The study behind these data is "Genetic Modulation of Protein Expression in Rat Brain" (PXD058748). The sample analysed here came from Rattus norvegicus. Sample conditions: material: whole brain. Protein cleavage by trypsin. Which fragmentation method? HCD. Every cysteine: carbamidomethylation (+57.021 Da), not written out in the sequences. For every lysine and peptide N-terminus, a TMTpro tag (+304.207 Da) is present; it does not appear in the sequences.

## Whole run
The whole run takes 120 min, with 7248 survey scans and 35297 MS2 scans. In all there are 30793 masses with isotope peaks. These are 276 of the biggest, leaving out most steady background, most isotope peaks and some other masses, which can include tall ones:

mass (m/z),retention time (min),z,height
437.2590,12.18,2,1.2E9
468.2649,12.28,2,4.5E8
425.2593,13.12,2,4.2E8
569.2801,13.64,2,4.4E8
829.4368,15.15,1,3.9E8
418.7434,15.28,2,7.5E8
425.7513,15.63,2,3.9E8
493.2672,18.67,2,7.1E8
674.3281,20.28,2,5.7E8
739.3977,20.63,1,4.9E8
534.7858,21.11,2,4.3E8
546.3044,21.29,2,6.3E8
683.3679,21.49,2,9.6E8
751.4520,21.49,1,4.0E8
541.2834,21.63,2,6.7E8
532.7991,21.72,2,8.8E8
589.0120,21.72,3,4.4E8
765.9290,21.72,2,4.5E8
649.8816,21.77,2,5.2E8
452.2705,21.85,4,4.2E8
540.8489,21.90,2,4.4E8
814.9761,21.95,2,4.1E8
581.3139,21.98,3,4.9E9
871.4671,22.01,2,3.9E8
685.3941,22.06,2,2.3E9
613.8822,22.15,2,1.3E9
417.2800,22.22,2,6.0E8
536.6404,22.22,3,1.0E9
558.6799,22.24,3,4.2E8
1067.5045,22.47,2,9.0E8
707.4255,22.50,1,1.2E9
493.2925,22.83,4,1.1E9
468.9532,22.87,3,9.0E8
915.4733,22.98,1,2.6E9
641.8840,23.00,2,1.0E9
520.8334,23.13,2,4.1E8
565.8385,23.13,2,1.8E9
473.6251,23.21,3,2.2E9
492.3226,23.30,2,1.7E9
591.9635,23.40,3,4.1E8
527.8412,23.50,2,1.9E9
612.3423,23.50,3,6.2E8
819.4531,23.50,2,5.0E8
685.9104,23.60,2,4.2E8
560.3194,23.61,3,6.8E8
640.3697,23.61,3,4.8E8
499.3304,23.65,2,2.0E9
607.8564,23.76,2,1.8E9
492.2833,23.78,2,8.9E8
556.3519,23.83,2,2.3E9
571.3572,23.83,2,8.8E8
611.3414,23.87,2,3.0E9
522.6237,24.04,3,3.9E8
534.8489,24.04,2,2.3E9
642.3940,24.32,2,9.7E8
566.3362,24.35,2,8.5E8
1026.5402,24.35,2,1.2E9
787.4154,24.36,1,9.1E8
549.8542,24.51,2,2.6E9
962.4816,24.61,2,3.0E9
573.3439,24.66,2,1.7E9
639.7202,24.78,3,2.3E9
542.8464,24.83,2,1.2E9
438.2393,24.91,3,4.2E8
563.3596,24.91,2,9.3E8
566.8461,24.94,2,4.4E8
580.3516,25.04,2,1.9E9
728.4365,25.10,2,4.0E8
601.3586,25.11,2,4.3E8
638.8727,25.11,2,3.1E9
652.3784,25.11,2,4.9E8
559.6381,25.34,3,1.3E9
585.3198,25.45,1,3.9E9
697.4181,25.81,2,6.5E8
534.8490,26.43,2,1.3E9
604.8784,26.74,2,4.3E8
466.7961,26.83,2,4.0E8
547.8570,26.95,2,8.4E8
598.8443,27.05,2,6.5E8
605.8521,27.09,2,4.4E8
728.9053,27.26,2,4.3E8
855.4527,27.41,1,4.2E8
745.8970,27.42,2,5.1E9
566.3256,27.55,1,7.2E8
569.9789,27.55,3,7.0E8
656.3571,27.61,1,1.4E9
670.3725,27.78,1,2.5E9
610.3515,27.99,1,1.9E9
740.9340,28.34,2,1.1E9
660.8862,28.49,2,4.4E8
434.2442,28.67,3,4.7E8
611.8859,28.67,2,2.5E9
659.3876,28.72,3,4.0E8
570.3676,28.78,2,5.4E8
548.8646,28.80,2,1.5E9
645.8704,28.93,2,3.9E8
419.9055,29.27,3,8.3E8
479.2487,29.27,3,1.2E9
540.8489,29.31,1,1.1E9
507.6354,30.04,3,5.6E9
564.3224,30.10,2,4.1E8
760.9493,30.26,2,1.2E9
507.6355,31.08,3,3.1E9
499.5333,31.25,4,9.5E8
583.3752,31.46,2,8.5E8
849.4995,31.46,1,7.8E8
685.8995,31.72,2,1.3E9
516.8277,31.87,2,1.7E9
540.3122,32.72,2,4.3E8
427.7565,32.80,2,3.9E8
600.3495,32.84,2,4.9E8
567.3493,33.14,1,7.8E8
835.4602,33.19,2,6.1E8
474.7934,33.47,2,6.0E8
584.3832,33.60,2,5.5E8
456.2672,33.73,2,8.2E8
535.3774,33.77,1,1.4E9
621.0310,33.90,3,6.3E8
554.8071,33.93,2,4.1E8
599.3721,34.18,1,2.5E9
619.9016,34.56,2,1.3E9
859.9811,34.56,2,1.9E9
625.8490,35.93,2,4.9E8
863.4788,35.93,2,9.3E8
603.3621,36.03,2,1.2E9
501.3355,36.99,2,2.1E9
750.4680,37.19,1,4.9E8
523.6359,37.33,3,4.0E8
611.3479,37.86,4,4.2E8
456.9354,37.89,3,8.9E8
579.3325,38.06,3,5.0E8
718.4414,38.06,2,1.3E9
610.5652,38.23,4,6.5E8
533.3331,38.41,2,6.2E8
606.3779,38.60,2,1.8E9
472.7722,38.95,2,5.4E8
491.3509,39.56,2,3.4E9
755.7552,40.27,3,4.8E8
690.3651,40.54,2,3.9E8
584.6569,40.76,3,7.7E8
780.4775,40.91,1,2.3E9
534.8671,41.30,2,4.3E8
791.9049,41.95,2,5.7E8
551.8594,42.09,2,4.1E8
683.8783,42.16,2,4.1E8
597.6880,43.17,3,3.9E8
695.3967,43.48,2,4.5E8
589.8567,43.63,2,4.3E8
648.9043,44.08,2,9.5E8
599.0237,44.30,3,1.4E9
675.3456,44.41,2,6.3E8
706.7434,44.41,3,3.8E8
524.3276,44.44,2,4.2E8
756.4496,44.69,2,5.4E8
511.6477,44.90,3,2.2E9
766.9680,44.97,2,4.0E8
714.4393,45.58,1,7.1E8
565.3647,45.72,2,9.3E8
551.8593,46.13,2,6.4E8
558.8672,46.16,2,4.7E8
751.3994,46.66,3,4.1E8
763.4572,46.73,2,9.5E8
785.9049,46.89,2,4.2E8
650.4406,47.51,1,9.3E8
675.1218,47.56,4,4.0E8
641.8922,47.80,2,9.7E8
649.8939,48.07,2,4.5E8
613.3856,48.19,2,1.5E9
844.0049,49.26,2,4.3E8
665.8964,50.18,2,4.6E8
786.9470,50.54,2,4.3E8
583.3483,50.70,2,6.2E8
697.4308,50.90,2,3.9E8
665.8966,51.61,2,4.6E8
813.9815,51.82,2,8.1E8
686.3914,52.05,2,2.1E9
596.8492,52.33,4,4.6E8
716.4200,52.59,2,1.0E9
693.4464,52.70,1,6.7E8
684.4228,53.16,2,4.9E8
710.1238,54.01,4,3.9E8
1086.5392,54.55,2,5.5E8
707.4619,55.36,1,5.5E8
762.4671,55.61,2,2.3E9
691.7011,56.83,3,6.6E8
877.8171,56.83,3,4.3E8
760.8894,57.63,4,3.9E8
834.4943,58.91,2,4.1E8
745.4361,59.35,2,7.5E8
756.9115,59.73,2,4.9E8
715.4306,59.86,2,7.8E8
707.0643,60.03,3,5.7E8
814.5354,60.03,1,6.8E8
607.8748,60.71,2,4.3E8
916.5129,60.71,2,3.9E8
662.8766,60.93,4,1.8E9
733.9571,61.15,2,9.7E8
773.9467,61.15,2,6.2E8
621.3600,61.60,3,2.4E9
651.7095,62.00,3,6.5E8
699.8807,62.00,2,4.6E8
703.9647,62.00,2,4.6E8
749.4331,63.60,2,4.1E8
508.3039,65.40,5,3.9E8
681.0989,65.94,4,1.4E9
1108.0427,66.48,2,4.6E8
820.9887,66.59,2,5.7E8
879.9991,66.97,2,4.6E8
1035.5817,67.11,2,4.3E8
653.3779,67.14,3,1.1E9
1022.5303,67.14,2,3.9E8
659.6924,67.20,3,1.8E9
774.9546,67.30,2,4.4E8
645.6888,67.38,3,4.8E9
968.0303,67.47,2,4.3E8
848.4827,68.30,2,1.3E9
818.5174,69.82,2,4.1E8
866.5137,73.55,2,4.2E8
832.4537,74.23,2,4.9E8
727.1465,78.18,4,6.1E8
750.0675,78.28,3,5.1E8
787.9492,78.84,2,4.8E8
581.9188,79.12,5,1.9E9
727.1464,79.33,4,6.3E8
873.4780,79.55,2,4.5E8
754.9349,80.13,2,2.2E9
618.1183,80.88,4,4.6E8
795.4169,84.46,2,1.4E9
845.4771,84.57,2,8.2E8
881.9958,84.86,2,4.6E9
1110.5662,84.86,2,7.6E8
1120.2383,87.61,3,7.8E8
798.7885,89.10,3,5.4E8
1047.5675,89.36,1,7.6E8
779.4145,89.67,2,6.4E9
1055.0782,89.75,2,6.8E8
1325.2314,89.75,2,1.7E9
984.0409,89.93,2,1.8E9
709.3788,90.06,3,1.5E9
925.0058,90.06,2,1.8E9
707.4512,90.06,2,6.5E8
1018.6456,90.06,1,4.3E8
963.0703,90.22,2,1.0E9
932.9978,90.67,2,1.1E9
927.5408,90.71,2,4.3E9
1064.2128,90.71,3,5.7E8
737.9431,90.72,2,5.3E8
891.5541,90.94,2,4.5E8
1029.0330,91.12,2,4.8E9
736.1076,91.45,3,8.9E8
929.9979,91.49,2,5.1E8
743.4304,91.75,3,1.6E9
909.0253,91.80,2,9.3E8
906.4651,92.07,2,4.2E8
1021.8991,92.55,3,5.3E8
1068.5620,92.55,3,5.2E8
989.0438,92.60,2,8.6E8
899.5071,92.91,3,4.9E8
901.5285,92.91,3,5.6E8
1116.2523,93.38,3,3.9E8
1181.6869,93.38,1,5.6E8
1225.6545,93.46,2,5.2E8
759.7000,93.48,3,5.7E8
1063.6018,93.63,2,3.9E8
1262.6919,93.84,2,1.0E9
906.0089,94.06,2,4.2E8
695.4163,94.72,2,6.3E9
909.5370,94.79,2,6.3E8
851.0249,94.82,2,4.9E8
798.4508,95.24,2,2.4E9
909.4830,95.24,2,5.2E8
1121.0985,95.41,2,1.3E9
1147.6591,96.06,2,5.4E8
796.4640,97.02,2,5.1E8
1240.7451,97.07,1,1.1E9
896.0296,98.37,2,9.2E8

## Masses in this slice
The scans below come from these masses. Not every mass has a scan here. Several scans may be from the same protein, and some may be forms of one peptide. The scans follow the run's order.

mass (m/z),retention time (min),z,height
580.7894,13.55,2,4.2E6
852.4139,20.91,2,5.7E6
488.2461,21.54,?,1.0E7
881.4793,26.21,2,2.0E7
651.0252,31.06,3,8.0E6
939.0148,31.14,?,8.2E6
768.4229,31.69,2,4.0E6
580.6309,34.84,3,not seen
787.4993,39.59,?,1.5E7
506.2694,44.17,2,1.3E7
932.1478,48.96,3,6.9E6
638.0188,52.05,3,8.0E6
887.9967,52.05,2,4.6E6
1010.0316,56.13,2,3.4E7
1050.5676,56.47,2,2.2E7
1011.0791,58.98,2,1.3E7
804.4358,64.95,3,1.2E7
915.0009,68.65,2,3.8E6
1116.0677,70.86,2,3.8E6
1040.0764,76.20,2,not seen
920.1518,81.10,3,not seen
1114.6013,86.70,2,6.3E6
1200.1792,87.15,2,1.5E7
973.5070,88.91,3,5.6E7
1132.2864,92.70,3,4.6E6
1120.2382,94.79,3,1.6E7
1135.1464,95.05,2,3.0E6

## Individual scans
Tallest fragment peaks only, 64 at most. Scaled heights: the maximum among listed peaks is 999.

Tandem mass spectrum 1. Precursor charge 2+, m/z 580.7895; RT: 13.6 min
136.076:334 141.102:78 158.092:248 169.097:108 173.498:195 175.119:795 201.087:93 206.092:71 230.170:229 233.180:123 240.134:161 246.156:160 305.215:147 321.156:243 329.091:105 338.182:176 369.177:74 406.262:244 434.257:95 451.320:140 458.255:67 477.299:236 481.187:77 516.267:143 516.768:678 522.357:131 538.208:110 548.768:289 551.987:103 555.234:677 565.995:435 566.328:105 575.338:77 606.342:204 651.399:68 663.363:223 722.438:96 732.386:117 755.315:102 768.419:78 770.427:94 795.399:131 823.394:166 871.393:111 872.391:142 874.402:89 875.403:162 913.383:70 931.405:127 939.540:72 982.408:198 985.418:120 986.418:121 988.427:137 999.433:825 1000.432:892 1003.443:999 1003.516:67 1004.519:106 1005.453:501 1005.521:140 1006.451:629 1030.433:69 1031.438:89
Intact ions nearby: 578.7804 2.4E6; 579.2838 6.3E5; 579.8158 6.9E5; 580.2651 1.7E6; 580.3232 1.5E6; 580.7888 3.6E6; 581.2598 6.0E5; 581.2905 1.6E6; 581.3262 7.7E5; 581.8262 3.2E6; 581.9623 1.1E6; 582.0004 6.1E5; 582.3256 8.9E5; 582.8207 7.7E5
Proposed sequence: TAEGCYR (confident, 99%)
Marked peaks: 136.08 [Y immonium] | 158.09 [y1-17] | 175.12 [y1] | 305.22 [whole tag] | 321.16 [y2-17] | 338.18 [y2] | 406.26 [b1] | 477.30 [b2] | 481.19 [y3-17] | 538.21 [y4-17] | 555.23 [y4] | 606.34 [b3] | 663.36 [b4] | 755.32 [y6] | 795.40 [a5] | 823.39 [b5]

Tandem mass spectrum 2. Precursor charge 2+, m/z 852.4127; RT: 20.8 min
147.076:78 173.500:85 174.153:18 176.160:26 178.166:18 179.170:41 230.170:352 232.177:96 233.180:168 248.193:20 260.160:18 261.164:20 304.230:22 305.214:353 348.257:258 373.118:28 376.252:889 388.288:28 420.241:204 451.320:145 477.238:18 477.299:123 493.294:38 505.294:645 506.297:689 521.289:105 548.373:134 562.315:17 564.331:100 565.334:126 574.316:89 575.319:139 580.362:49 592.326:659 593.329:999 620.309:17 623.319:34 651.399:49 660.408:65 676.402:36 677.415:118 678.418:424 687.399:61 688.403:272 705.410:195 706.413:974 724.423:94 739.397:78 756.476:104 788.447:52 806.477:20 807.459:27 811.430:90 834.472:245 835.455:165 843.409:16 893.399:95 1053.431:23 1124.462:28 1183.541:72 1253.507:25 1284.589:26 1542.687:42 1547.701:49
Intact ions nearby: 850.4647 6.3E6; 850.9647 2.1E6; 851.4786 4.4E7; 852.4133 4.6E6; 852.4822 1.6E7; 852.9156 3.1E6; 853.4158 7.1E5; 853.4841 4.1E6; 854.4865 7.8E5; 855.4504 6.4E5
Proposed sequence: DTPCDCAEK (fairly confident, 90%)
Marked peaks: 305.21 [whole tag] | 420.24 [b1] | 451.32 [y1] | 493.29 [a2] | 521.29 [b2] | 580.36 [y2] | 651.40 [y3] | 811.43 [y4] | 843.41 [precursor-18^2+] | 893.40 [b5] | 1053.43 [b6] | 1124.46 [b7] | 1183.54 [y7] | 1253.51 [b8] | 1284.59 [y8]

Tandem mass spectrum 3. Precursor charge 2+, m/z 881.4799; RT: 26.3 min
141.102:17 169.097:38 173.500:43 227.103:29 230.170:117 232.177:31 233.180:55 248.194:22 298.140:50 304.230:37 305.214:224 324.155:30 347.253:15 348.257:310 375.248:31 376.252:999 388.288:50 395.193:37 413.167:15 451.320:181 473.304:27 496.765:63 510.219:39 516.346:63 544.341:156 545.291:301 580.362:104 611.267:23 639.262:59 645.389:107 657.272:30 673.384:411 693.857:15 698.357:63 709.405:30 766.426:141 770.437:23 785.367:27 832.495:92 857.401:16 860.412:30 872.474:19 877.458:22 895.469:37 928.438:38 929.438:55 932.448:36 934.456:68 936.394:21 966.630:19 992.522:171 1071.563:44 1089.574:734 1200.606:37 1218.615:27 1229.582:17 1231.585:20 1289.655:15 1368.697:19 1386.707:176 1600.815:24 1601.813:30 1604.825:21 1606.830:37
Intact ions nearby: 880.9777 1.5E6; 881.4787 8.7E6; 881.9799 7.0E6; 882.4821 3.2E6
Proposed sequence: APAEPPEGEEK (confident, 99%)
Marked peaks: 141.10 [int(PA-28)] | 169.10 [int(PA)] | 227.10 [int(EP)] | 298.14 [int(PAE)] | 305.21 [whole tag] | 324.16 [int(EPP)] | 348.26 [a1] | 376.25 [b1] | 395.19 [int(PAEP)] | 413.17 [int(PEGE)] | 451.32 [y1] | 473.30 [b2] | 496.77 [y6^2+] | 510.22 [int(PPEGE)] | 516.35 [a3] | 544.34 [b3] | 545.29 [y7^2+] | 580.36 [y2] | 639.26 [int(PPEGEE)] | 645.39 [a4] | 673.38 [b4] | 693.86 [y10^2+] | 709.41 [y3] | 766.43 [y4] | 770.44 [b5] | 872.47 [precursor-18^2+] | 877.46 [y5-18] | 895.47 [y5] | 992.52 [y6] | 1071.56 [y7-18] | 1089.57 [y7] | 1200.61 [y8-18] | 1218.62 [y8] | 1289.66 [y9] | 1368.70 [y10-18] | 1386.71 [y10]

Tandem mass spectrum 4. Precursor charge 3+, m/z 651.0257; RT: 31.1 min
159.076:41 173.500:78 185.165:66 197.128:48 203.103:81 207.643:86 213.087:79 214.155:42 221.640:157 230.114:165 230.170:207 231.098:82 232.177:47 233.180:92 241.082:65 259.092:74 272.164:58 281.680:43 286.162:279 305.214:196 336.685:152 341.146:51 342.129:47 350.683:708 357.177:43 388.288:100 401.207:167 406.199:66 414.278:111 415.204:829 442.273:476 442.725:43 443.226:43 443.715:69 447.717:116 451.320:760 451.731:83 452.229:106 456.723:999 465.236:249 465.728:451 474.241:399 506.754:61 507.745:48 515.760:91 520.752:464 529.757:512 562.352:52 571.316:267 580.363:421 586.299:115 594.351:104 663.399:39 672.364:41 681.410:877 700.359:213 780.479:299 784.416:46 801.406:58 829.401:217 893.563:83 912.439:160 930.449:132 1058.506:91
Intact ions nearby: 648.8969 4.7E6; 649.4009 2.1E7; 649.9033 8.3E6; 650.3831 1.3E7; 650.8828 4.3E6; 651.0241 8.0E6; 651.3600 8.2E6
Proposed sequence: HEEETQLVTEK (confident, 99%)
Marked peaks: 203.10 [int(ET-28)] | 213.09 [int(ET-18)] | 221.64 [b1^2+] | 230.11 [int(TQ)] | 231.10 [int(ET)] | 241.08 [int(EE-18)] | 259.09 [int(EE)] | 281.68 [y2-18^2+] | 286.16 [b2^2+] | 305.21 [whole tag] | 350.68 [b3^2+] | 406.20 [b4-18^2+] | 414.28 [a1] | 415.20 [b4^2+] | 442.27 [b1] | 451.32 [y1] | 456.72 [b5-18^2+] | 465.73 [b5^2+] | 520.75 [b6-18^2+] | 529.76 [b6^2+] | 562.35 [y2-18] | 571.32 [b2] | 580.36 [y2] | 586.30 [b7^2+] | 663.40 [y3-18] | 672.36 [a3] | 681.41 [y3] | 700.36 [b3] | 780.48 [y4] | 801.41 [a4] | 829.40 [b4] | 893.56 [y5] | 912.44 [b5-18] | 930.45 [b5] | 1058.51 [b6]

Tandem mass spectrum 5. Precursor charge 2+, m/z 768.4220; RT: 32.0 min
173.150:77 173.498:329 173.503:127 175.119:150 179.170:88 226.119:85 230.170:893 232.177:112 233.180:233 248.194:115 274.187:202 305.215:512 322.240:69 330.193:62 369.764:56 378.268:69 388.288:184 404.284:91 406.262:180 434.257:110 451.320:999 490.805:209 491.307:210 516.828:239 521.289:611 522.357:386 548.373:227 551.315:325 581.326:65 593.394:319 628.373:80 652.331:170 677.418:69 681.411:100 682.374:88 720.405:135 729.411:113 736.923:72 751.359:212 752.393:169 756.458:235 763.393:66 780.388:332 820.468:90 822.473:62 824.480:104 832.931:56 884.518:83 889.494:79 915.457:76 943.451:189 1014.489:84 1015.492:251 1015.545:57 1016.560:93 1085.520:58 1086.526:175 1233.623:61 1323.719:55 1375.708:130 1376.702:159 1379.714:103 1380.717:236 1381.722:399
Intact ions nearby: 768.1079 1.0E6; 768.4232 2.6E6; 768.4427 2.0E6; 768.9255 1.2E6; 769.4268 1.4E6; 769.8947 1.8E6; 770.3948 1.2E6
Proposed sequence: TDMQYAAK (confident, 99%)
Marked peaks: 305.22 [whole tag] | 378.27 [a1] | 406.26 [b1] | 451.32 [y1] | 521.29 [b2] | 522.36 [y2] | 593.39 [y3] | 652.33 [b3] | 752.39 [a4] | 756.46 [y4] | 780.39 [b4] | 884.52 [y5] | 915.46 [a5] | 943.45 [b5] | 1014.49 [b6] | 1085.52 [b7]

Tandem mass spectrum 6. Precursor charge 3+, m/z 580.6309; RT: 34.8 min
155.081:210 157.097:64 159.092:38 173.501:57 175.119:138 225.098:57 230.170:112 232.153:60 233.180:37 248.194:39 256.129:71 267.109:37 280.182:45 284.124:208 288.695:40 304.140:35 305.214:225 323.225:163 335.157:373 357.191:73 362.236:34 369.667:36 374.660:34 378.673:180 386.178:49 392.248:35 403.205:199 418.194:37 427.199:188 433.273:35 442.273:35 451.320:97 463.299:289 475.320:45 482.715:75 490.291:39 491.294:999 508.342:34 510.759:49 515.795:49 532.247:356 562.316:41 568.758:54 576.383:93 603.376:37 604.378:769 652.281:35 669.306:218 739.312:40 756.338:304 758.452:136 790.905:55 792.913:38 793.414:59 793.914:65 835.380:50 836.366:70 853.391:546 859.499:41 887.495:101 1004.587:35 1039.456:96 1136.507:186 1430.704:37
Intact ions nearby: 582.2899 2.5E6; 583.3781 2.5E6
Proposed sequence: WLPGEPSHENNR (confident, 99%)
Marked peaks: 155.08 [int(PG)] | 159.09 [W immonium] | 175.12 [y1] | 225.10 [int(SH)] | 267.11 [int(HE)] | 284.12 [int(PGE)] | 305.21 [whole tag] | 335.16 [y5^2+] | 369.67 [y6-18^2+] | 378.67 [y6^2+] | 386.18 [y3-17] | 403.21 [y3] | 418.19 [y7-18^2+] | 427.20 [y7^2+] | 463.30 [a1] | 482.72 [y8-18^2+] | 491.29 [b1] | 532.25 [y4] | 568.76 [y10^2+] | 576.38 [a2] | 604.38 [b2] | 652.28 [y5-17] | 669.31 [y5] | 739.31 [y6-17] | 756.34 [y6] | 758.45 [b4] | 835.38 [y7-18] | 836.37 [y7-17] | 853.39 [y7] | 859.50 [a5] | 887.50 [b5] | 1039.46 [y9] | 1136.51 [y10]

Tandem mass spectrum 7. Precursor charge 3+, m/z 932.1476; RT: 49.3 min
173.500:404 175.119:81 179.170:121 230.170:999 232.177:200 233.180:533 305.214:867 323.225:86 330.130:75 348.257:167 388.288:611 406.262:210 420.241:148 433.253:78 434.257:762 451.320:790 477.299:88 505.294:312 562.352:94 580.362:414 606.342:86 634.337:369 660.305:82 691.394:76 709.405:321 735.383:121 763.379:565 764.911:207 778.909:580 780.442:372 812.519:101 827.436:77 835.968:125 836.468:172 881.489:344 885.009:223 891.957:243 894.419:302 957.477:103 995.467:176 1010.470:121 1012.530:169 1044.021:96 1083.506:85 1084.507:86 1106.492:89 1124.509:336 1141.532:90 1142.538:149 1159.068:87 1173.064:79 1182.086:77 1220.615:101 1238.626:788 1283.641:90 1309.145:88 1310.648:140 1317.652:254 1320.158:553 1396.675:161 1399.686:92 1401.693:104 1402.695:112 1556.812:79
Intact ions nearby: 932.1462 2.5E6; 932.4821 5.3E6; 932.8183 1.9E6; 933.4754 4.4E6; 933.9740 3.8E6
Proposed sequence: EAEEMTEKPEMTAEEK (confident, 99%)
Marked peaks: 305.21 [whole tag] | 330.13 [int(AEE)] | 406.26 [a1] | 434.26 [b1] | 451.32 [y1] | 477.30 [a2] | 505.29 [b2] | 562.35 [y2-18] | 580.36 [y2] | 606.34 [a3] | 634.34 [b3] | 691.39 [y3-18] | 709.41 [y3] | 735.38 [a4] | 763.38 [b4] | 778.91 [b8^2+] | 780.44 [y4] | 827.44 [b9^2+] | 835.97 [y9^2+] | 836.47 [y9^2+ M+1] | 881.49 [y5] | 891.96 [b10^2+] | 894.42 [b5] | 957.48 [b11^2+] | 995.47 [b6] | 1012.53 [y6] | 1106.49 [b7-18] | 1124.51 [b7] | 1220.62 [y8-18] | 1238.63 [y8] | 1556.81 [b8]

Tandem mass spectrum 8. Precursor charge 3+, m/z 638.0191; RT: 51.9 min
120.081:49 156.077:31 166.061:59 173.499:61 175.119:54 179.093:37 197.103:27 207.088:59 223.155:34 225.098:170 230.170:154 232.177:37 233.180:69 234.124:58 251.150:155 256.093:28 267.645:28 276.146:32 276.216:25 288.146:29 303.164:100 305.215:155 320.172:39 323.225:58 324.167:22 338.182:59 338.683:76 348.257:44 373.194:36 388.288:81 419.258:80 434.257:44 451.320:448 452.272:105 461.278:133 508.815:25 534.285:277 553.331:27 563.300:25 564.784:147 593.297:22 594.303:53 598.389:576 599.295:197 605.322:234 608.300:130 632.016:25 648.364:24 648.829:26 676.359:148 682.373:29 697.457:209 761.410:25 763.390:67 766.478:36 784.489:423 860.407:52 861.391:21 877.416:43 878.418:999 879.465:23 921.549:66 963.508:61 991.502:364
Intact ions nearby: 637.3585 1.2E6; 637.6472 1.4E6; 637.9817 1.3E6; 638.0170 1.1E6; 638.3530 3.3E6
Proposed sequence: NDAASDIHSVFK (confident, 99%)
Marked peaks: 120.08 [F immonium] | 197.10 [int(HS-28)] | 207.09 [int(HS-18)] | 223.16 [int(IH-28)] | 225.10 [int(HS)] | 251.15 [int(IH)] | 305.22 [whole tag] | 320.17 [int(IHS-18)] | 324.17 [int(HSV)] | 338.18 [int(IHS)] | 419.26 [b1] | 451.32 [y1] | 452.27 [y5-18^2+] | 461.28 [y5^2+] | 508.82 [y6-18^2+] | 534.29 [b2] | 564.78 [b8^2+] | 598.39 [y2] | 599.30 [b9-18^2+] | 605.32 [b3] | 608.30 [b9^2+] | 632.02 [precursor-18^3+] | 648.36 [a4] | 648.83 [b10-18^2+] | 676.36 [b4] | 697.46 [y3] | 763.39 [b5] | 766.48 [y4-18] | 784.49 [y4] | 860.41 [b6-18] | 861.39 [b6-17] | 878.42 [b6] | 921.55 [y5] | 963.51 [a7] | 991.50 [b7]

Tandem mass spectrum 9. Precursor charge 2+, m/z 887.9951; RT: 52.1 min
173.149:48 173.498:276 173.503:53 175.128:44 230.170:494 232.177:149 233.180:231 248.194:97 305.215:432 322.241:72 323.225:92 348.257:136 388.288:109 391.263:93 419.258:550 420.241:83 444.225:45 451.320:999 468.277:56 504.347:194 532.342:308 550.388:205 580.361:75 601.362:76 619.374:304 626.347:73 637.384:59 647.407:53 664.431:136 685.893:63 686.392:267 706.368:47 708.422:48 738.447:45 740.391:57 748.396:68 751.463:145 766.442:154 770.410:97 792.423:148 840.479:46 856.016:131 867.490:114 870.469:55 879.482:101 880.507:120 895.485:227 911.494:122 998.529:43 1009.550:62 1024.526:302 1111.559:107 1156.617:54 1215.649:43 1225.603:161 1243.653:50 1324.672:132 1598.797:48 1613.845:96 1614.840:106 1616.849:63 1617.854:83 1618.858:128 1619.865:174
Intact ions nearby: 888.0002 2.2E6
Proposed sequence: NLSFEESNVK (confident, 99%)
Marked peaks: 305.22 [whole tag] | 391.26 [a1] | 419.26 [b1] | 451.32 [y1] | 504.35 [a2] | 532.34 [b2] | 550.39 [y2] | 601.36 [b3-18] | 619.37 [b3] | 647.41 [y3-17] | 664.43 [y3] | 738.45 [a4] | 751.46 [y4] | 766.44 [b4] | 867.49 [a5] | 879.48 [precursor-17^2+] | 880.51 [y5] | 895.49 [b5] | 1009.55 [y6] | 1024.53 [b6] | 1111.56 [b7] | 1156.62 [y7] | 1225.60 [b8] | 1243.65 [y8] | 1324.67 [b9]

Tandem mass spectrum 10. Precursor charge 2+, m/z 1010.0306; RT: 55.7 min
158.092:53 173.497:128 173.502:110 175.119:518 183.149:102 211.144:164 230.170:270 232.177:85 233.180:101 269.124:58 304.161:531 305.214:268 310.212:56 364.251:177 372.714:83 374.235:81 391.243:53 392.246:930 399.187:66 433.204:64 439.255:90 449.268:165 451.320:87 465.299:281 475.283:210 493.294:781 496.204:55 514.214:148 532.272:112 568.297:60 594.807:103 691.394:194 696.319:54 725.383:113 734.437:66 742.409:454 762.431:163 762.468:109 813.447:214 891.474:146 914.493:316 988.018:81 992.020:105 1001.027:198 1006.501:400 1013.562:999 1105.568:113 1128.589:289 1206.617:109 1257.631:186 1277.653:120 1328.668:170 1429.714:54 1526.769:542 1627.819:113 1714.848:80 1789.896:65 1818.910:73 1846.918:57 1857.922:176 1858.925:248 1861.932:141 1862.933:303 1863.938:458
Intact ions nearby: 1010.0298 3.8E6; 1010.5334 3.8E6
Proposed sequence: STPTAEDVTAPLVEER (confident, 99%)
Marked peaks: 158.09 [y1-17] | 175.12 [y1] | 183.15 [int(PL-28)] | 211.14 [int(PL)] | 304.16 [y2] | 305.21 [whole tag] | 310.21 [int(PLV)] | 364.25 [a1] | 392.25 [b1] | 399.19 [int(PTAE)] | 433.20 [y3] | 439.26 [int(PLVE)] | 465.30 [a2] | 475.28 [b2-18] | 493.29 [b2] | 514.21 [int(PTAED)] | 532.27 [y4] | 568.30 [int(PLVEE)] | 691.39 [b4] | 725.38 [y6-17] | 734.44 [a5] | 742.41 [y6] | 762.43 [b5] | 813.45 [y7] | 891.47 [b6] | 914.49 [y8] | 1001.03 [precursor-18^2+] | 1006.50 [b7] | 1013.56 [y9] | 1105.57 [b8] | 1128.59 [y10] | 1206.62 [b9] | 1257.63 [y11] | 1277.65 [b10] | 1328.67 [y12] | 1429.71 [y13] | 1526.77 [y14] | 1627.82 [y15]

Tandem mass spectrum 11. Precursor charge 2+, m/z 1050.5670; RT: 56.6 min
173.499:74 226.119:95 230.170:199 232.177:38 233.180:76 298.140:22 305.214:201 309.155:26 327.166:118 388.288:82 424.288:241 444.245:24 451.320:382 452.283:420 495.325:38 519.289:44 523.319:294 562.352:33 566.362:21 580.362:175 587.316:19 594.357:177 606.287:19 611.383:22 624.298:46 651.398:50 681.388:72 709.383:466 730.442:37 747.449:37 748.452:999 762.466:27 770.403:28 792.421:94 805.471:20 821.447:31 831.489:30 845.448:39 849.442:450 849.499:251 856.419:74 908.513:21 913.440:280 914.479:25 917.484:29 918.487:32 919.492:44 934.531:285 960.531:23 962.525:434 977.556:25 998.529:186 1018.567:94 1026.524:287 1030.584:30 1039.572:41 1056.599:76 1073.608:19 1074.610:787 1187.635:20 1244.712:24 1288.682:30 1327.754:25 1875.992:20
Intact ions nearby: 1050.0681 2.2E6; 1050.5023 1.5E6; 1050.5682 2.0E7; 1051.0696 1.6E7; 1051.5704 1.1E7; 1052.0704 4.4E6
Proposed sequence: FAADM(ox)GIPQTPAEK (confident, 99%)
Marked peaks: 226.12 [int(PQ)] | 298.14 [int(PAE)] | 305.21 [whole tag] | 309.16 [int(PQT-18)] | 327.17 [int(PQT)] | 424.29 [a1] | 451.32 [y1] | 452.28 [b1] | 495.33 [a2] | 523.32 [b2] | 562.35 [y2-18] | 566.36 [a3] | 580.36 [y2] | 594.36 [b3] | 624.30 [int(PQTPAE)] | 651.40 [y3] | 681.39 [a4] | 709.38 [b4] | 730.44 [y4-18] | 748.45 [y4] | 792.42 [b5-64] | 831.49 [y5-18] | 849.44 [b6-64] | 849.50 [y5] | 856.42 [b5] | 913.44 [b6] | 960.53 [y6-17] | 962.53 [b7-64] | 977.56 [y6] | 998.53 [a7] | 1018.57 [precursor-64^2+] | 1026.52 [b7] | 1056.60 [y7-18] | 1074.61 [y7] | 1187.64 [b9-64] | 1244.71 [y9] | 1288.68 [b10-64] | 1327.75 [y10-64]

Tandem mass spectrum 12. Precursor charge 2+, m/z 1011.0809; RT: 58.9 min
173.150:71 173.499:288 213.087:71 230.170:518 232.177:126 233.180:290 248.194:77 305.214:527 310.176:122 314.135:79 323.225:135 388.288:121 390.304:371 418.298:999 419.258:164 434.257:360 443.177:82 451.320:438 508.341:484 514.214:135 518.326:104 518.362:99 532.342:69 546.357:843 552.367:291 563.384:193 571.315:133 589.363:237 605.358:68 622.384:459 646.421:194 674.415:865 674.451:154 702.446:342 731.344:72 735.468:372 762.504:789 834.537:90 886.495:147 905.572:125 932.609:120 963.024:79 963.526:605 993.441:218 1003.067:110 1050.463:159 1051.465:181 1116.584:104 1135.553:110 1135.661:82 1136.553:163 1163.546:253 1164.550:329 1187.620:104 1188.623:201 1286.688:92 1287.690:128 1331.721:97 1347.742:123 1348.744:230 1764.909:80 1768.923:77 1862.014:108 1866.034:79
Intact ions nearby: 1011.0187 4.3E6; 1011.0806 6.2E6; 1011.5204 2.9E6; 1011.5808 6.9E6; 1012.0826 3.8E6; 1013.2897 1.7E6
Proposed sequence: LQQPDTEAVLNGK (confident, 99%)
Marked peaks: 213.09 [int(PD)] | 305.21 [whole tag] | 314.14 [int(PDT)] | 390.30 [a1] | 418.30 [b1] | 443.18 [int(PDTE)] | 451.32 [y1] | 508.34 [y2] | 514.21 [int(PDTEA)] | 518.36 [a2] | 546.36 [b2] | 605.36 [y3-17] | 622.38 [y3] | 646.42 [a3] | 674.42 [b3] | 735.47 [y4] | 834.54 [y5] | 886.50 [b5] | 905.57 [y6] | 1116.58 [b7] | 1135.66 [y8] | 1187.62 [b8] | 1286.69 [b9] | 1287.69 [b9 M+1] | 1347.74 [y10]

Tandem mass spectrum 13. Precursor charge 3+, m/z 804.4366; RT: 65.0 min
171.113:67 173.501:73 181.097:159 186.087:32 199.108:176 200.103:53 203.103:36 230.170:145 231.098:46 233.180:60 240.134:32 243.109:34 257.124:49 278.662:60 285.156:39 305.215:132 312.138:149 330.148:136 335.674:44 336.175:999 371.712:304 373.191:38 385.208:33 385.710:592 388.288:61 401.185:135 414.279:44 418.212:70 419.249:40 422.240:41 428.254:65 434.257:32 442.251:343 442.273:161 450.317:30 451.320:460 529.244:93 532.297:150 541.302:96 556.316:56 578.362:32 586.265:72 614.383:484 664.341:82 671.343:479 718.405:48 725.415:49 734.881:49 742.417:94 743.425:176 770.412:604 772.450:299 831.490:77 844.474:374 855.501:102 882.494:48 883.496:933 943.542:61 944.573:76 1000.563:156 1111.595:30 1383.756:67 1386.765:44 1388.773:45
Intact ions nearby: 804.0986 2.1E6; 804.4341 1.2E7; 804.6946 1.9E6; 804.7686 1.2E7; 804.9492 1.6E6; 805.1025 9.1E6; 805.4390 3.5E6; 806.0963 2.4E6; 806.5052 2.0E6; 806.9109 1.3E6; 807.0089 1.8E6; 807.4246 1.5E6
Proposed sequence: HNDVIPTMAQGVTEYK (confident, 99%)
Marked peaks: 171.11 [int(PT-28)] | 181.10 [int(PT-18)] | 186.09 [int(QG)] | 199.11 [int(PT)] | 200.10 [int(AQ)] | 203.10 [int(TE-28)] | 231.10 [int(TE)] | 257.12 [int(AQG)] | 278.66 [b2^2+] | 285.16 [int(QGV)] | 305.22 [whole tag] | 312.14 [int(PTM-18)] | 330.15 [int(PTM)] | 336.18 [b3^2+] | 385.71 [b4^2+] | 401.19 [int(PTMA)] | 414.28 [a1] | 442.25 [b5^2+] | 442.27 [b1] | 451.32 [y1] | 529.24 [int(PTMAQ)] | 532.30 [b7-18^2+] | 541.30 [b7^2+] | 556.32 [b2] | 586.27 [int(PTMAQG)] | 614.38 [y2] | 671.34 [b3] | 725.42 [y3-18] | 734.88 [b11^2+] | 742.42 [a4] | 743.43 [y3] | 770.41 [b4] | 844.47 [y4] | 855.50 [a5] | 883.50 [b5] | 943.54 [y5] | 1000.56 [y6] | 1111.60 [y7-17]

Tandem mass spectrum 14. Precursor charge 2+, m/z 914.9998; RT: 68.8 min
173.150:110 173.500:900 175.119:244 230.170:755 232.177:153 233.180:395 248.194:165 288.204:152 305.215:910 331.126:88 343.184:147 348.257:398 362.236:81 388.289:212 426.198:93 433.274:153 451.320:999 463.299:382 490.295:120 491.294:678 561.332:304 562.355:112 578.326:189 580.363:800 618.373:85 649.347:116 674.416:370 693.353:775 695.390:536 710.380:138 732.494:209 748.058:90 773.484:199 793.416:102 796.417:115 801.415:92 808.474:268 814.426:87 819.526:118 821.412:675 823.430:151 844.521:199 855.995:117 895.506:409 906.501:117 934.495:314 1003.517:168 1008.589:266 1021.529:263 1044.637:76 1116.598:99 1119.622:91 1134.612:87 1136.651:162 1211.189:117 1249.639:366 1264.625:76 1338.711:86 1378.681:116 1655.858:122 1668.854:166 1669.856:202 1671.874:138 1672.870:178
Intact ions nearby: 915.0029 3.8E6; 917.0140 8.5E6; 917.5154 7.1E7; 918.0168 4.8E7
Proposed sequence: WSDQLSLDEK (confident, 99%)
Marked peaks: 305.22 [whole tag] | 331.13 [int(SDQ)] | 451.32 [y1] | 463.30 [a1] | 491.29 [b1] | 562.36 [y2-18] | 578.33 [b2] | 580.36 [y2] | 693.35 [b3] | 695.39 [y3] | 793.42 [a4] | 808.47 [y4] | 821.41 [b4] | 895.51 [y5] | 906.50 [a5] | 934.50 [b5] | 1003.52 [b6-18] | 1008.59 [y6] | 1021.53 [b6] | 1116.60 [b7-18] | 1119.62 [y7-17] | 1134.61 [b7] | 1136.65 [y7] | 1249.64 [b8] | 1338.71 [y9] | 1378.68 [b9]

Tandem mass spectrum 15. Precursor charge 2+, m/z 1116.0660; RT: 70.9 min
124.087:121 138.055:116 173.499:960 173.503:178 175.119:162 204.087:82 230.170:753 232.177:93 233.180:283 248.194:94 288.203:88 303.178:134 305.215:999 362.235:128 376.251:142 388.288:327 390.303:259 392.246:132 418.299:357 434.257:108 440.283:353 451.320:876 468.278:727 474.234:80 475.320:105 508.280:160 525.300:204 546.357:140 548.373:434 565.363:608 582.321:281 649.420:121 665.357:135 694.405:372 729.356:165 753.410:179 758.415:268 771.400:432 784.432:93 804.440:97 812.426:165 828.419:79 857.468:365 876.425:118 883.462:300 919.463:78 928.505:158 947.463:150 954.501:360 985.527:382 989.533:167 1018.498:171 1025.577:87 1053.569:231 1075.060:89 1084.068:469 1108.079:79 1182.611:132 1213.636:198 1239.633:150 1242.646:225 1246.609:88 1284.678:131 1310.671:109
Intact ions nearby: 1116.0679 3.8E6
Proposed sequence: YGGM(ox)FAAVEGAYENK (confident, 99%)
Marked peaks: 305.22 [whole tag] | 440.28 [a1] | 451.32 [y1] | 468.28 [b1] | 525.30 [b2] | 565.36 [y2] | 582.32 [b3] | 665.36 [b4-64] | 694.41 [y3] | 729.36 [b4] | 812.43 [b5-64] | 857.47 [y4] | 876.43 [b5] | 883.46 [b6-64] | 919.46 [a6] | 928.51 [y5] | 947.46 [b6] | 954.50 [b7-64] | 985.53 [y6] | 1018.50 [b7] | 1053.57 [b8-64] | 1084.07 [precursor-64^2+] | 1182.61 [b9-64] | 1213.64 [y8] | 1239.63 [b10-64] | 1246.61 [b9] | 1284.68 [y9] | 1310.67 [b11-64]

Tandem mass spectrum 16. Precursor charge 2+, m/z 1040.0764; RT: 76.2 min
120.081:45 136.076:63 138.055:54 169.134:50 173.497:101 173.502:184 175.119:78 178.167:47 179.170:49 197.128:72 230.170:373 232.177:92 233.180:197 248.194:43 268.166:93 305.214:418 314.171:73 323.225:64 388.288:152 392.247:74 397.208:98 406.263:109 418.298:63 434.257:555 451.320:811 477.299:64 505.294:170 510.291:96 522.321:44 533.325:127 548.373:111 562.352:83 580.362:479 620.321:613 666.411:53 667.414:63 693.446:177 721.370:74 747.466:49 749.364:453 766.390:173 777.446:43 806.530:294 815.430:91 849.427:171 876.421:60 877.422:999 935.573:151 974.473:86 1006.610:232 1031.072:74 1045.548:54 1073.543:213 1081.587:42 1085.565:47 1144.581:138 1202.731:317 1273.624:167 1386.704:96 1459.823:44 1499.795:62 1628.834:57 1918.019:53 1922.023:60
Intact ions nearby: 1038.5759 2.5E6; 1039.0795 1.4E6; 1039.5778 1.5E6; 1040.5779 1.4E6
Proposed sequence: EADEQPVAELIEK (confident, 99%)
Marked peaks: 169.13 [int(PV-28)] | 197.13 [int(PV)] | 268.17 [int(PVA)] | 305.21 [whole tag] | 314.17 [int(AEL)] | 397.21 [int(PVAE)] | 406.26 [a1] | 434.26 [b1] | 451.32 [y1] | 477.30 [a2] | 505.29 [b2] | 510.29 [int(PVAEL)] | 562.35 [y2-18] | 580.36 [y2] | 620.32 [b3] | 693.45 [y3] | 721.37 [a4] | 749.36 [b4] | 806.53 [y4] | 849.43 [a5] | 877.42 [b5] | 935.57 [y5] | 974.47 [b6] | 1006.61 [y6] | 1031.07 [precursor-18^2+] | 1045.55 [a7] | 1073.54 [b7] | 1144.58 [b8] | 1202.73 [y8] | 1273.62 [b9] | 1386.70 [b10] | 1459.82 [y10] | 1499.80 [b11] | 1628.83 [b12]

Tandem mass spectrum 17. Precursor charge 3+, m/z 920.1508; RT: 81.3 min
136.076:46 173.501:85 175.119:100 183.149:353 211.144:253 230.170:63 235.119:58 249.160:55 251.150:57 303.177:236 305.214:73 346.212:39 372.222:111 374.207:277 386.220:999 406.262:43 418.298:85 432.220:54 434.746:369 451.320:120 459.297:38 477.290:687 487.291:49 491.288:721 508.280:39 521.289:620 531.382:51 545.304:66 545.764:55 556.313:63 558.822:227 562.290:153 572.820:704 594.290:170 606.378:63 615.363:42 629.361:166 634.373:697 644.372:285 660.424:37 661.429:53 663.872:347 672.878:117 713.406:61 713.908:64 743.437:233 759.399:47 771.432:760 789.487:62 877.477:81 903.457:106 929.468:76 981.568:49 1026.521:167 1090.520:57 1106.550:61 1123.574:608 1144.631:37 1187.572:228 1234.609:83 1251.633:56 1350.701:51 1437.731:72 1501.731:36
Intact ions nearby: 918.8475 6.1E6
Proposed sequence: TDLHPIYISVQPPSM(ox)DVLEQR (confident, 99%)
Marked peaks: 136.08 [Y immonium] | 175.12 [y1] | 183.15 [int(PI-28)] | 211.14 [int(PI)] | 235.12 [int(HP)] | 251.15 [int(LH)] | 303.18 [y2] | 305.21 [whole tag] | 374.21 [int(PIY)] | 386.22 [b4^2+] | 406.26 [b1] | 432.22 [y3] | 434.75 [b5^2+] | 487.29 [int(PIYI)] | 491.29 [b6^2+] | 521.29 [b2] | 545.30 [y4] | 545.76 [y9^2+] | 562.29 [y10-64^2+] | 572.82 [b7^2+] | 594.29 [y10^2+] | 606.38 [a3] | 629.36 [b8^2+] | 634.37 [b3] | 644.37 [y5] | 663.87 [b9-18^2+] | 672.88 [b9^2+] | 713.41 [b10-18^2+] | 713.91 [b10-18^2+ M+1] | 743.44 [a4] | 759.40 [y6] | 771.43 [b4] | 929.47 [y8-64] | 981.57 [b6] | 1026.52 [y9-64] | 1090.52 [y9] | 1123.57 [y10-64] | 1144.63 [b7] | 1187.57 [y10] | 1251.63 [y11-64] | 1350.70 [y12-64] | 1437.73 [y13-64] | 1501.73 [y13]

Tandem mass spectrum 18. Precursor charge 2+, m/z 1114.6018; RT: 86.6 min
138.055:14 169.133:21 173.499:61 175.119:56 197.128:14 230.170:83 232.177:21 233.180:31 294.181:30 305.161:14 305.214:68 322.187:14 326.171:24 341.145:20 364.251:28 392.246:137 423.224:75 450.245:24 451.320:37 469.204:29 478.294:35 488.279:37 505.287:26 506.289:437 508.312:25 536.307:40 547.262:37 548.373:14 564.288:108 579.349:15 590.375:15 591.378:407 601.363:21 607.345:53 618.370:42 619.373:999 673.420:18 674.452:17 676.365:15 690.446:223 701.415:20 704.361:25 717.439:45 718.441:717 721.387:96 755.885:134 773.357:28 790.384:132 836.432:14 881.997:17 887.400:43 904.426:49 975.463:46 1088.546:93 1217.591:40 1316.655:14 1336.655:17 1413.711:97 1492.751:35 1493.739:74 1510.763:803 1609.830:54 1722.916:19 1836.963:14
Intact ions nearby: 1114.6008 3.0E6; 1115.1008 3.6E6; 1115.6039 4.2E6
Proposed sequence: SNLVPPVELANPENQFR (confident, 99%)
Marked peaks: 169.13 [int(VP-28)] | 175.12 [y1] | 197.13 [int(VP)] | 294.18 [int(VPP)] | 305.16 [y2-17] | 305.21 [whole tag] | 322.19 [y2] | 326.17 [int(PVE)] | 341.15 [int(NPE)] | 364.25 [a1] | 392.25 [b1] | 423.22 [int(PPVE)] | 450.25 [y3] | 469.20 [int(PENQ)] | 478.29 [a2] | 488.28 [b2-18] | 506.29 [b2] | 536.31 [int(PPVEL)] | 547.26 [y4-17] | 564.29 [y4] | 591.38 [a3] | 601.36 [b3-18] | 607.35 [int(PPVELA)] | 619.37 [b3] | 690.45 [a4] | 701.42 [b4-17] | 718.44 [b4] | 755.89 [y13^2+] | 773.36 [y6-17] | 790.38 [y6] | 887.40 [y7-17] | 904.43 [y7] | 975.46 [y8] | 1088.55 [y9] | 1217.59 [y10] | 1316.66 [y11] | 1413.71 [y12] | 1492.75 [y13-18] | 1493.74 [y13-17] | 1510.76 [y13] | 1609.83 [y14] | 1722.92 [y15] | 1836.96 [y16]

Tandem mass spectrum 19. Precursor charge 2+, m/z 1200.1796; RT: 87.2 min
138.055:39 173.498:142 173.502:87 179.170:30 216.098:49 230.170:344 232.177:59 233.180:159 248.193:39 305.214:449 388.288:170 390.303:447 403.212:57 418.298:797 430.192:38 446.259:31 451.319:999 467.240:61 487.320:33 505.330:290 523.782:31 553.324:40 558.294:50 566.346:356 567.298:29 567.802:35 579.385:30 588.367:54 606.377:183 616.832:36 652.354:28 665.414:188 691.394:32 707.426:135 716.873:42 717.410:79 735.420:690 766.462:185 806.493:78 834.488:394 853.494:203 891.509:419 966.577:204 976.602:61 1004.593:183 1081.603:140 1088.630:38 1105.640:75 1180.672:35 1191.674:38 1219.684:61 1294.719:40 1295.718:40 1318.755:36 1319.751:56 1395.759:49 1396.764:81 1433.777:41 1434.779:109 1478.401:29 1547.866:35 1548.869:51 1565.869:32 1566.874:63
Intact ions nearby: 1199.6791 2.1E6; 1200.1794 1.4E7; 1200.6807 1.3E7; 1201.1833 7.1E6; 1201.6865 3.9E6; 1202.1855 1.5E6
Proposed sequence: ISTEVGITNVDLSTVDK (confident, 99%)
Marked peaks: 216.10 [int(TN)] | 305.21 [whole tag] | 390.30 [a1] | 418.30 [b1] | 430.19 [int(TNVD)] | 451.32 [y1] | 487.32 [b2-18] | 505.33 [b2] | 566.35 [y2] | 588.37 [b3-18] | 606.38 [b3] | 665.41 [y3] | 707.43 [a4] | 717.41 [b4-18] | 735.42 [b4] | 766.46 [y4] | 806.49 [a5] | 834.49 [b5] | 853.49 [y5] | 891.51 [b6] | 966.58 [y6] | 976.60 [a7] | 1004.59 [b7] | 1081.60 [y7] | 1105.64 [b8] | 1180.67 [y8] | 1191.67 [precursor-17^2+] | 1219.68 [b9] | 1294.72 [y9] | 1295.72 [y9 M+1] | 1318.76 [b10] | 1319.75 [b10 M+1] | 1395.76 [y10] | 1396.76 [y10 M+1] | 1433.78 [b11] | 1547.87 [y12-18] | 1548.87 [y12-18 M+1] | 1565.87 [y12]

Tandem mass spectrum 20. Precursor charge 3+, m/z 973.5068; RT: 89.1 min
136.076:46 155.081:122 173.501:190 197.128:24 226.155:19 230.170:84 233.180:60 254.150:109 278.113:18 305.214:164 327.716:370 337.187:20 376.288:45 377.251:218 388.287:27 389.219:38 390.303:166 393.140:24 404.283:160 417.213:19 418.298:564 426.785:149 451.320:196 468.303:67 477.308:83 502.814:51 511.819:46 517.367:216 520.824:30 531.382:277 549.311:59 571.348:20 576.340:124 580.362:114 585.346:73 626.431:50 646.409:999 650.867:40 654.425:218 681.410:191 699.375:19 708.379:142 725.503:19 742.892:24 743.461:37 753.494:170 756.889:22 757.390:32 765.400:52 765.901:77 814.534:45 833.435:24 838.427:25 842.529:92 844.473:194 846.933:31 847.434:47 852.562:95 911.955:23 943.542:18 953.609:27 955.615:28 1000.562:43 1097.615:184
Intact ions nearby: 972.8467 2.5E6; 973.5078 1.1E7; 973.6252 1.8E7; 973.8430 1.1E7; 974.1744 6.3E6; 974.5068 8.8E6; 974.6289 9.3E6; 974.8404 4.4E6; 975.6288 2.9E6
Proposed sequence: VIHVVTSEMDNYEPGVYTEK (confident, 99%)
Marked peaks: 136.08 [Y immonium] | 155.08 [int(PG)] | 254.15 [int(PGV)] | 278.11 [int(NY)] | 305.21 [whole tag] | 327.72 [b3^2+] | 376.29 [a1] | 377.25 [b4^2+] | 393.14 [int(DNY)] | 404.28 [b1] | 417.21 [int(PGVY)] | 426.79 [b5^2+] | 451.32 [y1] | 468.30 [b6-18^2+] | 477.31 [b6^2+] | 511.82 [b7-18^2+] | 517.37 [b2] | 520.82 [b7^2+] | 549.31 [y7^2+] | 576.34 [b8-18^2+] | 580.36 [y2] | 585.35 [b8^2+] | 626.43 [a3] | 650.87 [b9^2+] | 654.43 [b3] | 681.41 [y3] | 699.38 [b10-18^2+] | 708.38 [b10^2+] | 725.50 [a4] | 753.49 [b4] | 756.89 [b11-17^2+] | 757.39 [b11-17^2+ M+1] | 765.40 [b11^2+] | 765.90 [b11^2+ M+1] | 838.43 [b12-17^2+] | 844.47 [y4] | 846.93 [b12^2+] | 847.43 [b12^2+ M+1] | 852.56 [b5] | 943.54 [y5] | 953.61 [b6] | 1000.56 [y6] | 1097.62 [y7]

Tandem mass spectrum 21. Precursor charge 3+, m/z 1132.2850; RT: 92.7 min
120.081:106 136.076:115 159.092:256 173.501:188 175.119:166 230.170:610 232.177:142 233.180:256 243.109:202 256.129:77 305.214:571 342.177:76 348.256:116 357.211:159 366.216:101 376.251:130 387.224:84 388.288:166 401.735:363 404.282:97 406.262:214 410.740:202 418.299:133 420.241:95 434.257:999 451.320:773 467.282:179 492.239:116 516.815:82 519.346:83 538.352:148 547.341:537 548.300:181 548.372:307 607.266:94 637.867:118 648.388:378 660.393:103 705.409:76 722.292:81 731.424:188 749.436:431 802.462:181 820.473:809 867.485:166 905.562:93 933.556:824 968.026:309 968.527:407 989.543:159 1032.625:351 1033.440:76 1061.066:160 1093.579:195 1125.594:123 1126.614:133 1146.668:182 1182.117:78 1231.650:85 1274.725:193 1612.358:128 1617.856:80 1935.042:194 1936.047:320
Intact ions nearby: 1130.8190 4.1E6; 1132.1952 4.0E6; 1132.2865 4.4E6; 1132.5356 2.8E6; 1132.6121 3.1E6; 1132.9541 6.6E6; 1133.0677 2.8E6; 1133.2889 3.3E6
Proposed sequence: ELTTALVNQWPSLSTLSRPEGASNSK (confident, 99%)
Marked peaks: 159.09 [W immonium] | 243.11 [int(NQ)] | 305.21 [whole tag] | 342.18 [int(VNQ)] | 387.22 [int(LTTA)] | 406.26 [a1] | 434.26 [b1] | 451.32 [y1] | 519.35 [a2] | 538.35 [y2] | 547.34 [b2] | 648.39 [b3] | 731.42 [b4-18] | 749.44 [b4] | 802.46 [b5-18] | 820.47 [b5] | 867.49 [y6] | 905.56 [a6] | 933.56 [b6] | 968.03 [y16^2+] | 968.53 [y16^2+ M+1] | 1032.63 [b7] | 1061.07 [y17^2+] | 1093.58 [y8] | 1126.61 [precursor-17^3+] | 1146.67 [b8] | 1182.12 [y19^2+] | 1231.65 [y20^2+] | 1274.73 [b9] | 1935.04 [y16] | 1936.05 [y16 M+1]

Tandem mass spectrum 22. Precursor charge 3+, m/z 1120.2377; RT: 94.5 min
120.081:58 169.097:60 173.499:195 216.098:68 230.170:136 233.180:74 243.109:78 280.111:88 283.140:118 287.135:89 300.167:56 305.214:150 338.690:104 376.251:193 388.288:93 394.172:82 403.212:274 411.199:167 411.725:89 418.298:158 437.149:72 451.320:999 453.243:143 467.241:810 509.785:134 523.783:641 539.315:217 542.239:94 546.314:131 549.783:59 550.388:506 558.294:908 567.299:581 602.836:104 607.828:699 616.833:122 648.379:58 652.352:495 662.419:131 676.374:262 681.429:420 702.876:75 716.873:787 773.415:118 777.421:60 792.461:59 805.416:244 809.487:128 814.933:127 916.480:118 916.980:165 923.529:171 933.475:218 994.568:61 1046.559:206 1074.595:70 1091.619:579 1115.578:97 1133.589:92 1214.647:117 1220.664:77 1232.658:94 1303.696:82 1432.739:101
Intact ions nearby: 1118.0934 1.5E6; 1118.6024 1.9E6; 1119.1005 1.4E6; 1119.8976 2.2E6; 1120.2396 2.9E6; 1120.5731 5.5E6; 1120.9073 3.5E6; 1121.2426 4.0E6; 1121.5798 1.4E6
Proposed sequence: AYHEQLSVAEITNACFEPANQMVK (confident, 99%)
Marked peaks: 120.08 [F immonium] | 169.10 [int(PA)] | 216.10 [int(TN)] | 243.11 [int(NQ)] | 283.14 [int(PAN)] | 287.14 [int(TNA)] | 305.21 [whole tag] | 338.69 [b3^2+] | 376.25 [b1] | 403.21 [b4^2+] | 411.20 [int(PANQ)] | 437.15 [int(CFE)] | 451.32 [y1] | 467.24 [b5^2+] | 523.78 [b6^2+] | 539.32 [b2] | 542.24 [int(PANQM)] | 546.31 [y7^2+] | 550.39 [y2] | 558.29 [b7-18^2+] | 567.30 [b7^2+] | 607.83 [b8-18^2+] | 616.83 [b8^2+] | 648.38 [a3] | 652.35 [b9^2+] | 676.37 [b3] | 681.43 [y3] | 716.87 [b10^2+] | 773.42 [b11^2+] | 777.42 [a4] | 792.46 [y4-17] | 805.42 [b4] | 809.49 [y4] | 814.93 [b12-18^2+] | 916.48 [b14^2+] | 916.98 [b14^2+ M+1] | 923.53 [y5] | 933.48 [b5] | 994.57 [y6] | 1046.56 [b6] | 1074.60 [y7-17] | 1091.62 [y7] | 1115.58 [b7-18] | 1133.59 [b7] | 1214.65 [b8-18] | 1220.66 [y8] | 1232.66 [b8] | 1303.70 [b9] | 1432.74 [b10]

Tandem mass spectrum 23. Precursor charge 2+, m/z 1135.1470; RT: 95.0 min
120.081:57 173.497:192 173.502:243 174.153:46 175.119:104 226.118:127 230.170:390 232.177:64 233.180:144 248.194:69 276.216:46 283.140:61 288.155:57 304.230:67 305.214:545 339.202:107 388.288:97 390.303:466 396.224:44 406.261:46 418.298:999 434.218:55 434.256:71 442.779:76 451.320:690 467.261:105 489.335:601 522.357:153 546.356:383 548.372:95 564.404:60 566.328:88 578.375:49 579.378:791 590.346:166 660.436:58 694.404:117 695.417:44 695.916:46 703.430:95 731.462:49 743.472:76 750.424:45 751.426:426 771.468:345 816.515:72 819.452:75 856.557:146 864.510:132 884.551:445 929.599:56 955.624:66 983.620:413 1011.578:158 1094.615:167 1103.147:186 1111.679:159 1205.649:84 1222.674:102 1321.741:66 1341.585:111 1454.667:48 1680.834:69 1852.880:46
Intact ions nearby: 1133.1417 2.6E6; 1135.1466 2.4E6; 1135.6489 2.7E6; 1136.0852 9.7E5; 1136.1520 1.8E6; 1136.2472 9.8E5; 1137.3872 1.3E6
Proposed sequence: LAGPQLVQM(ox)FIGDGAK (confident, 99%)
Marked peaks: 120.08 [F immonium] | 226.12 [int(PQ)] | 283.14 [int(GPQ)] | 305.21 [whole tag] | 339.20 [int(PQL)] | 390.30 [a1] | 396.22 [int(GPQL)] | 418.30 [b1] | 451.32 [y1] | 489.34 [b2] | 522.36 [y2] | 546.36 [b3] | 566.33 [int(PQLVQ)] | 579.38 [y3] | 694.40 [y4] | 743.47 [a5] | 751.43 [y5] | 771.47 [b5] | 856.56 [a6] | 864.51 [y6] | 884.55 [b6] | 955.62 [a7] | 983.62 [b7] | 1011.58 [y7] | 1094.62 [y8-64] | 1103.15 [precursor-64^2+] | 1111.68 [b8] | 1222.67 [y9-64] | 1321.74 [y10-64]

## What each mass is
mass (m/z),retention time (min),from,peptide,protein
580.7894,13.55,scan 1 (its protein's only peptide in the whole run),TAEGCYR,Gba2 (rests on one peptide)
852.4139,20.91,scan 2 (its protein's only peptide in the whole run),DTPCDCAEK,Ankib1 (rests on one peptide)
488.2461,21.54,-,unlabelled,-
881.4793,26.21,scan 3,APAEPPEGEEK,Chd4
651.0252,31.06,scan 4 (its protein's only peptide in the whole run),HEEETQLVTEK,Tor1aip2 (rests on one peptide)
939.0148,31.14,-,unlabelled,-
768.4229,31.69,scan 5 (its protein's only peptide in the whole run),TDMQYAAK,Dnajb14 (rests on one peptide)
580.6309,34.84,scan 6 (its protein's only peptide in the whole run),WLPGEPSHENNR,Mrc1 (rests on one peptide)
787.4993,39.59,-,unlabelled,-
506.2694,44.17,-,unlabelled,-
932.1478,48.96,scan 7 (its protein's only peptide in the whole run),EAEEMTEKPEMTAEEK,Cfap36 (rests on one peptide)
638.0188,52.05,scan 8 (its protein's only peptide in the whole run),NDAASDIHSVFK,Stn1 (rests on one peptide)
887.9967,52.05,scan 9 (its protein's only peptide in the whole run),NLSFEESNVK,Arid2 (rests on one peptide)
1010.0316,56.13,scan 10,STPTAEDVTAPLVEER,Mapt
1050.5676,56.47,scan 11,FAADM(ox)GIPQTPAEK,Asrgl1
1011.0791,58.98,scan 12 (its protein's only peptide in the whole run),LQQPDTEAVLNGK,Clns1a (rests on one peptide)
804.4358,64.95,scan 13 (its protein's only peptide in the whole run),HNDVIPTMAQGVTEYK,Pdk1 (rests on one peptide)
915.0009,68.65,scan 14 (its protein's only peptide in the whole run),WSDQLSLDEK,Wdfy3 (rests on one peptide)
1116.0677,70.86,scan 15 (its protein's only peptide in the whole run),YGGM(ox)FAAVEGAYENK,Crmp1 (rests on one peptide)
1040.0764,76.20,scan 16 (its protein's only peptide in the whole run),EADEQPVAELIEK,Tacc1 (rests on one peptide)
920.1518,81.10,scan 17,TDLHPIYISVQPPSM(ox)DVLEQR,Guk1
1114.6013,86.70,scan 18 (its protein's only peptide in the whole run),SNLVPPVELANPENQFR,Gnas (rests on one peptide)
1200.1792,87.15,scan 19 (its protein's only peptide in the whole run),ISTEVGITNVDLSTVDK,Rpn2 (rests on one peptide)
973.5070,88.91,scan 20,VIHVVTSEMDNYEPGVYTEK,Ctnna1
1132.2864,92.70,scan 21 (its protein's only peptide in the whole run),ELTTALVNQWPSLSTLSRPEGASNSK,Rundc3a (rests on one peptide)
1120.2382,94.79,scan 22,AYHEQLSVAEITNACFEPANQMVK,Tuba1b (or a close relative)
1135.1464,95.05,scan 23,LAGPQLVQM(ox)FIGDGAK,Psmc3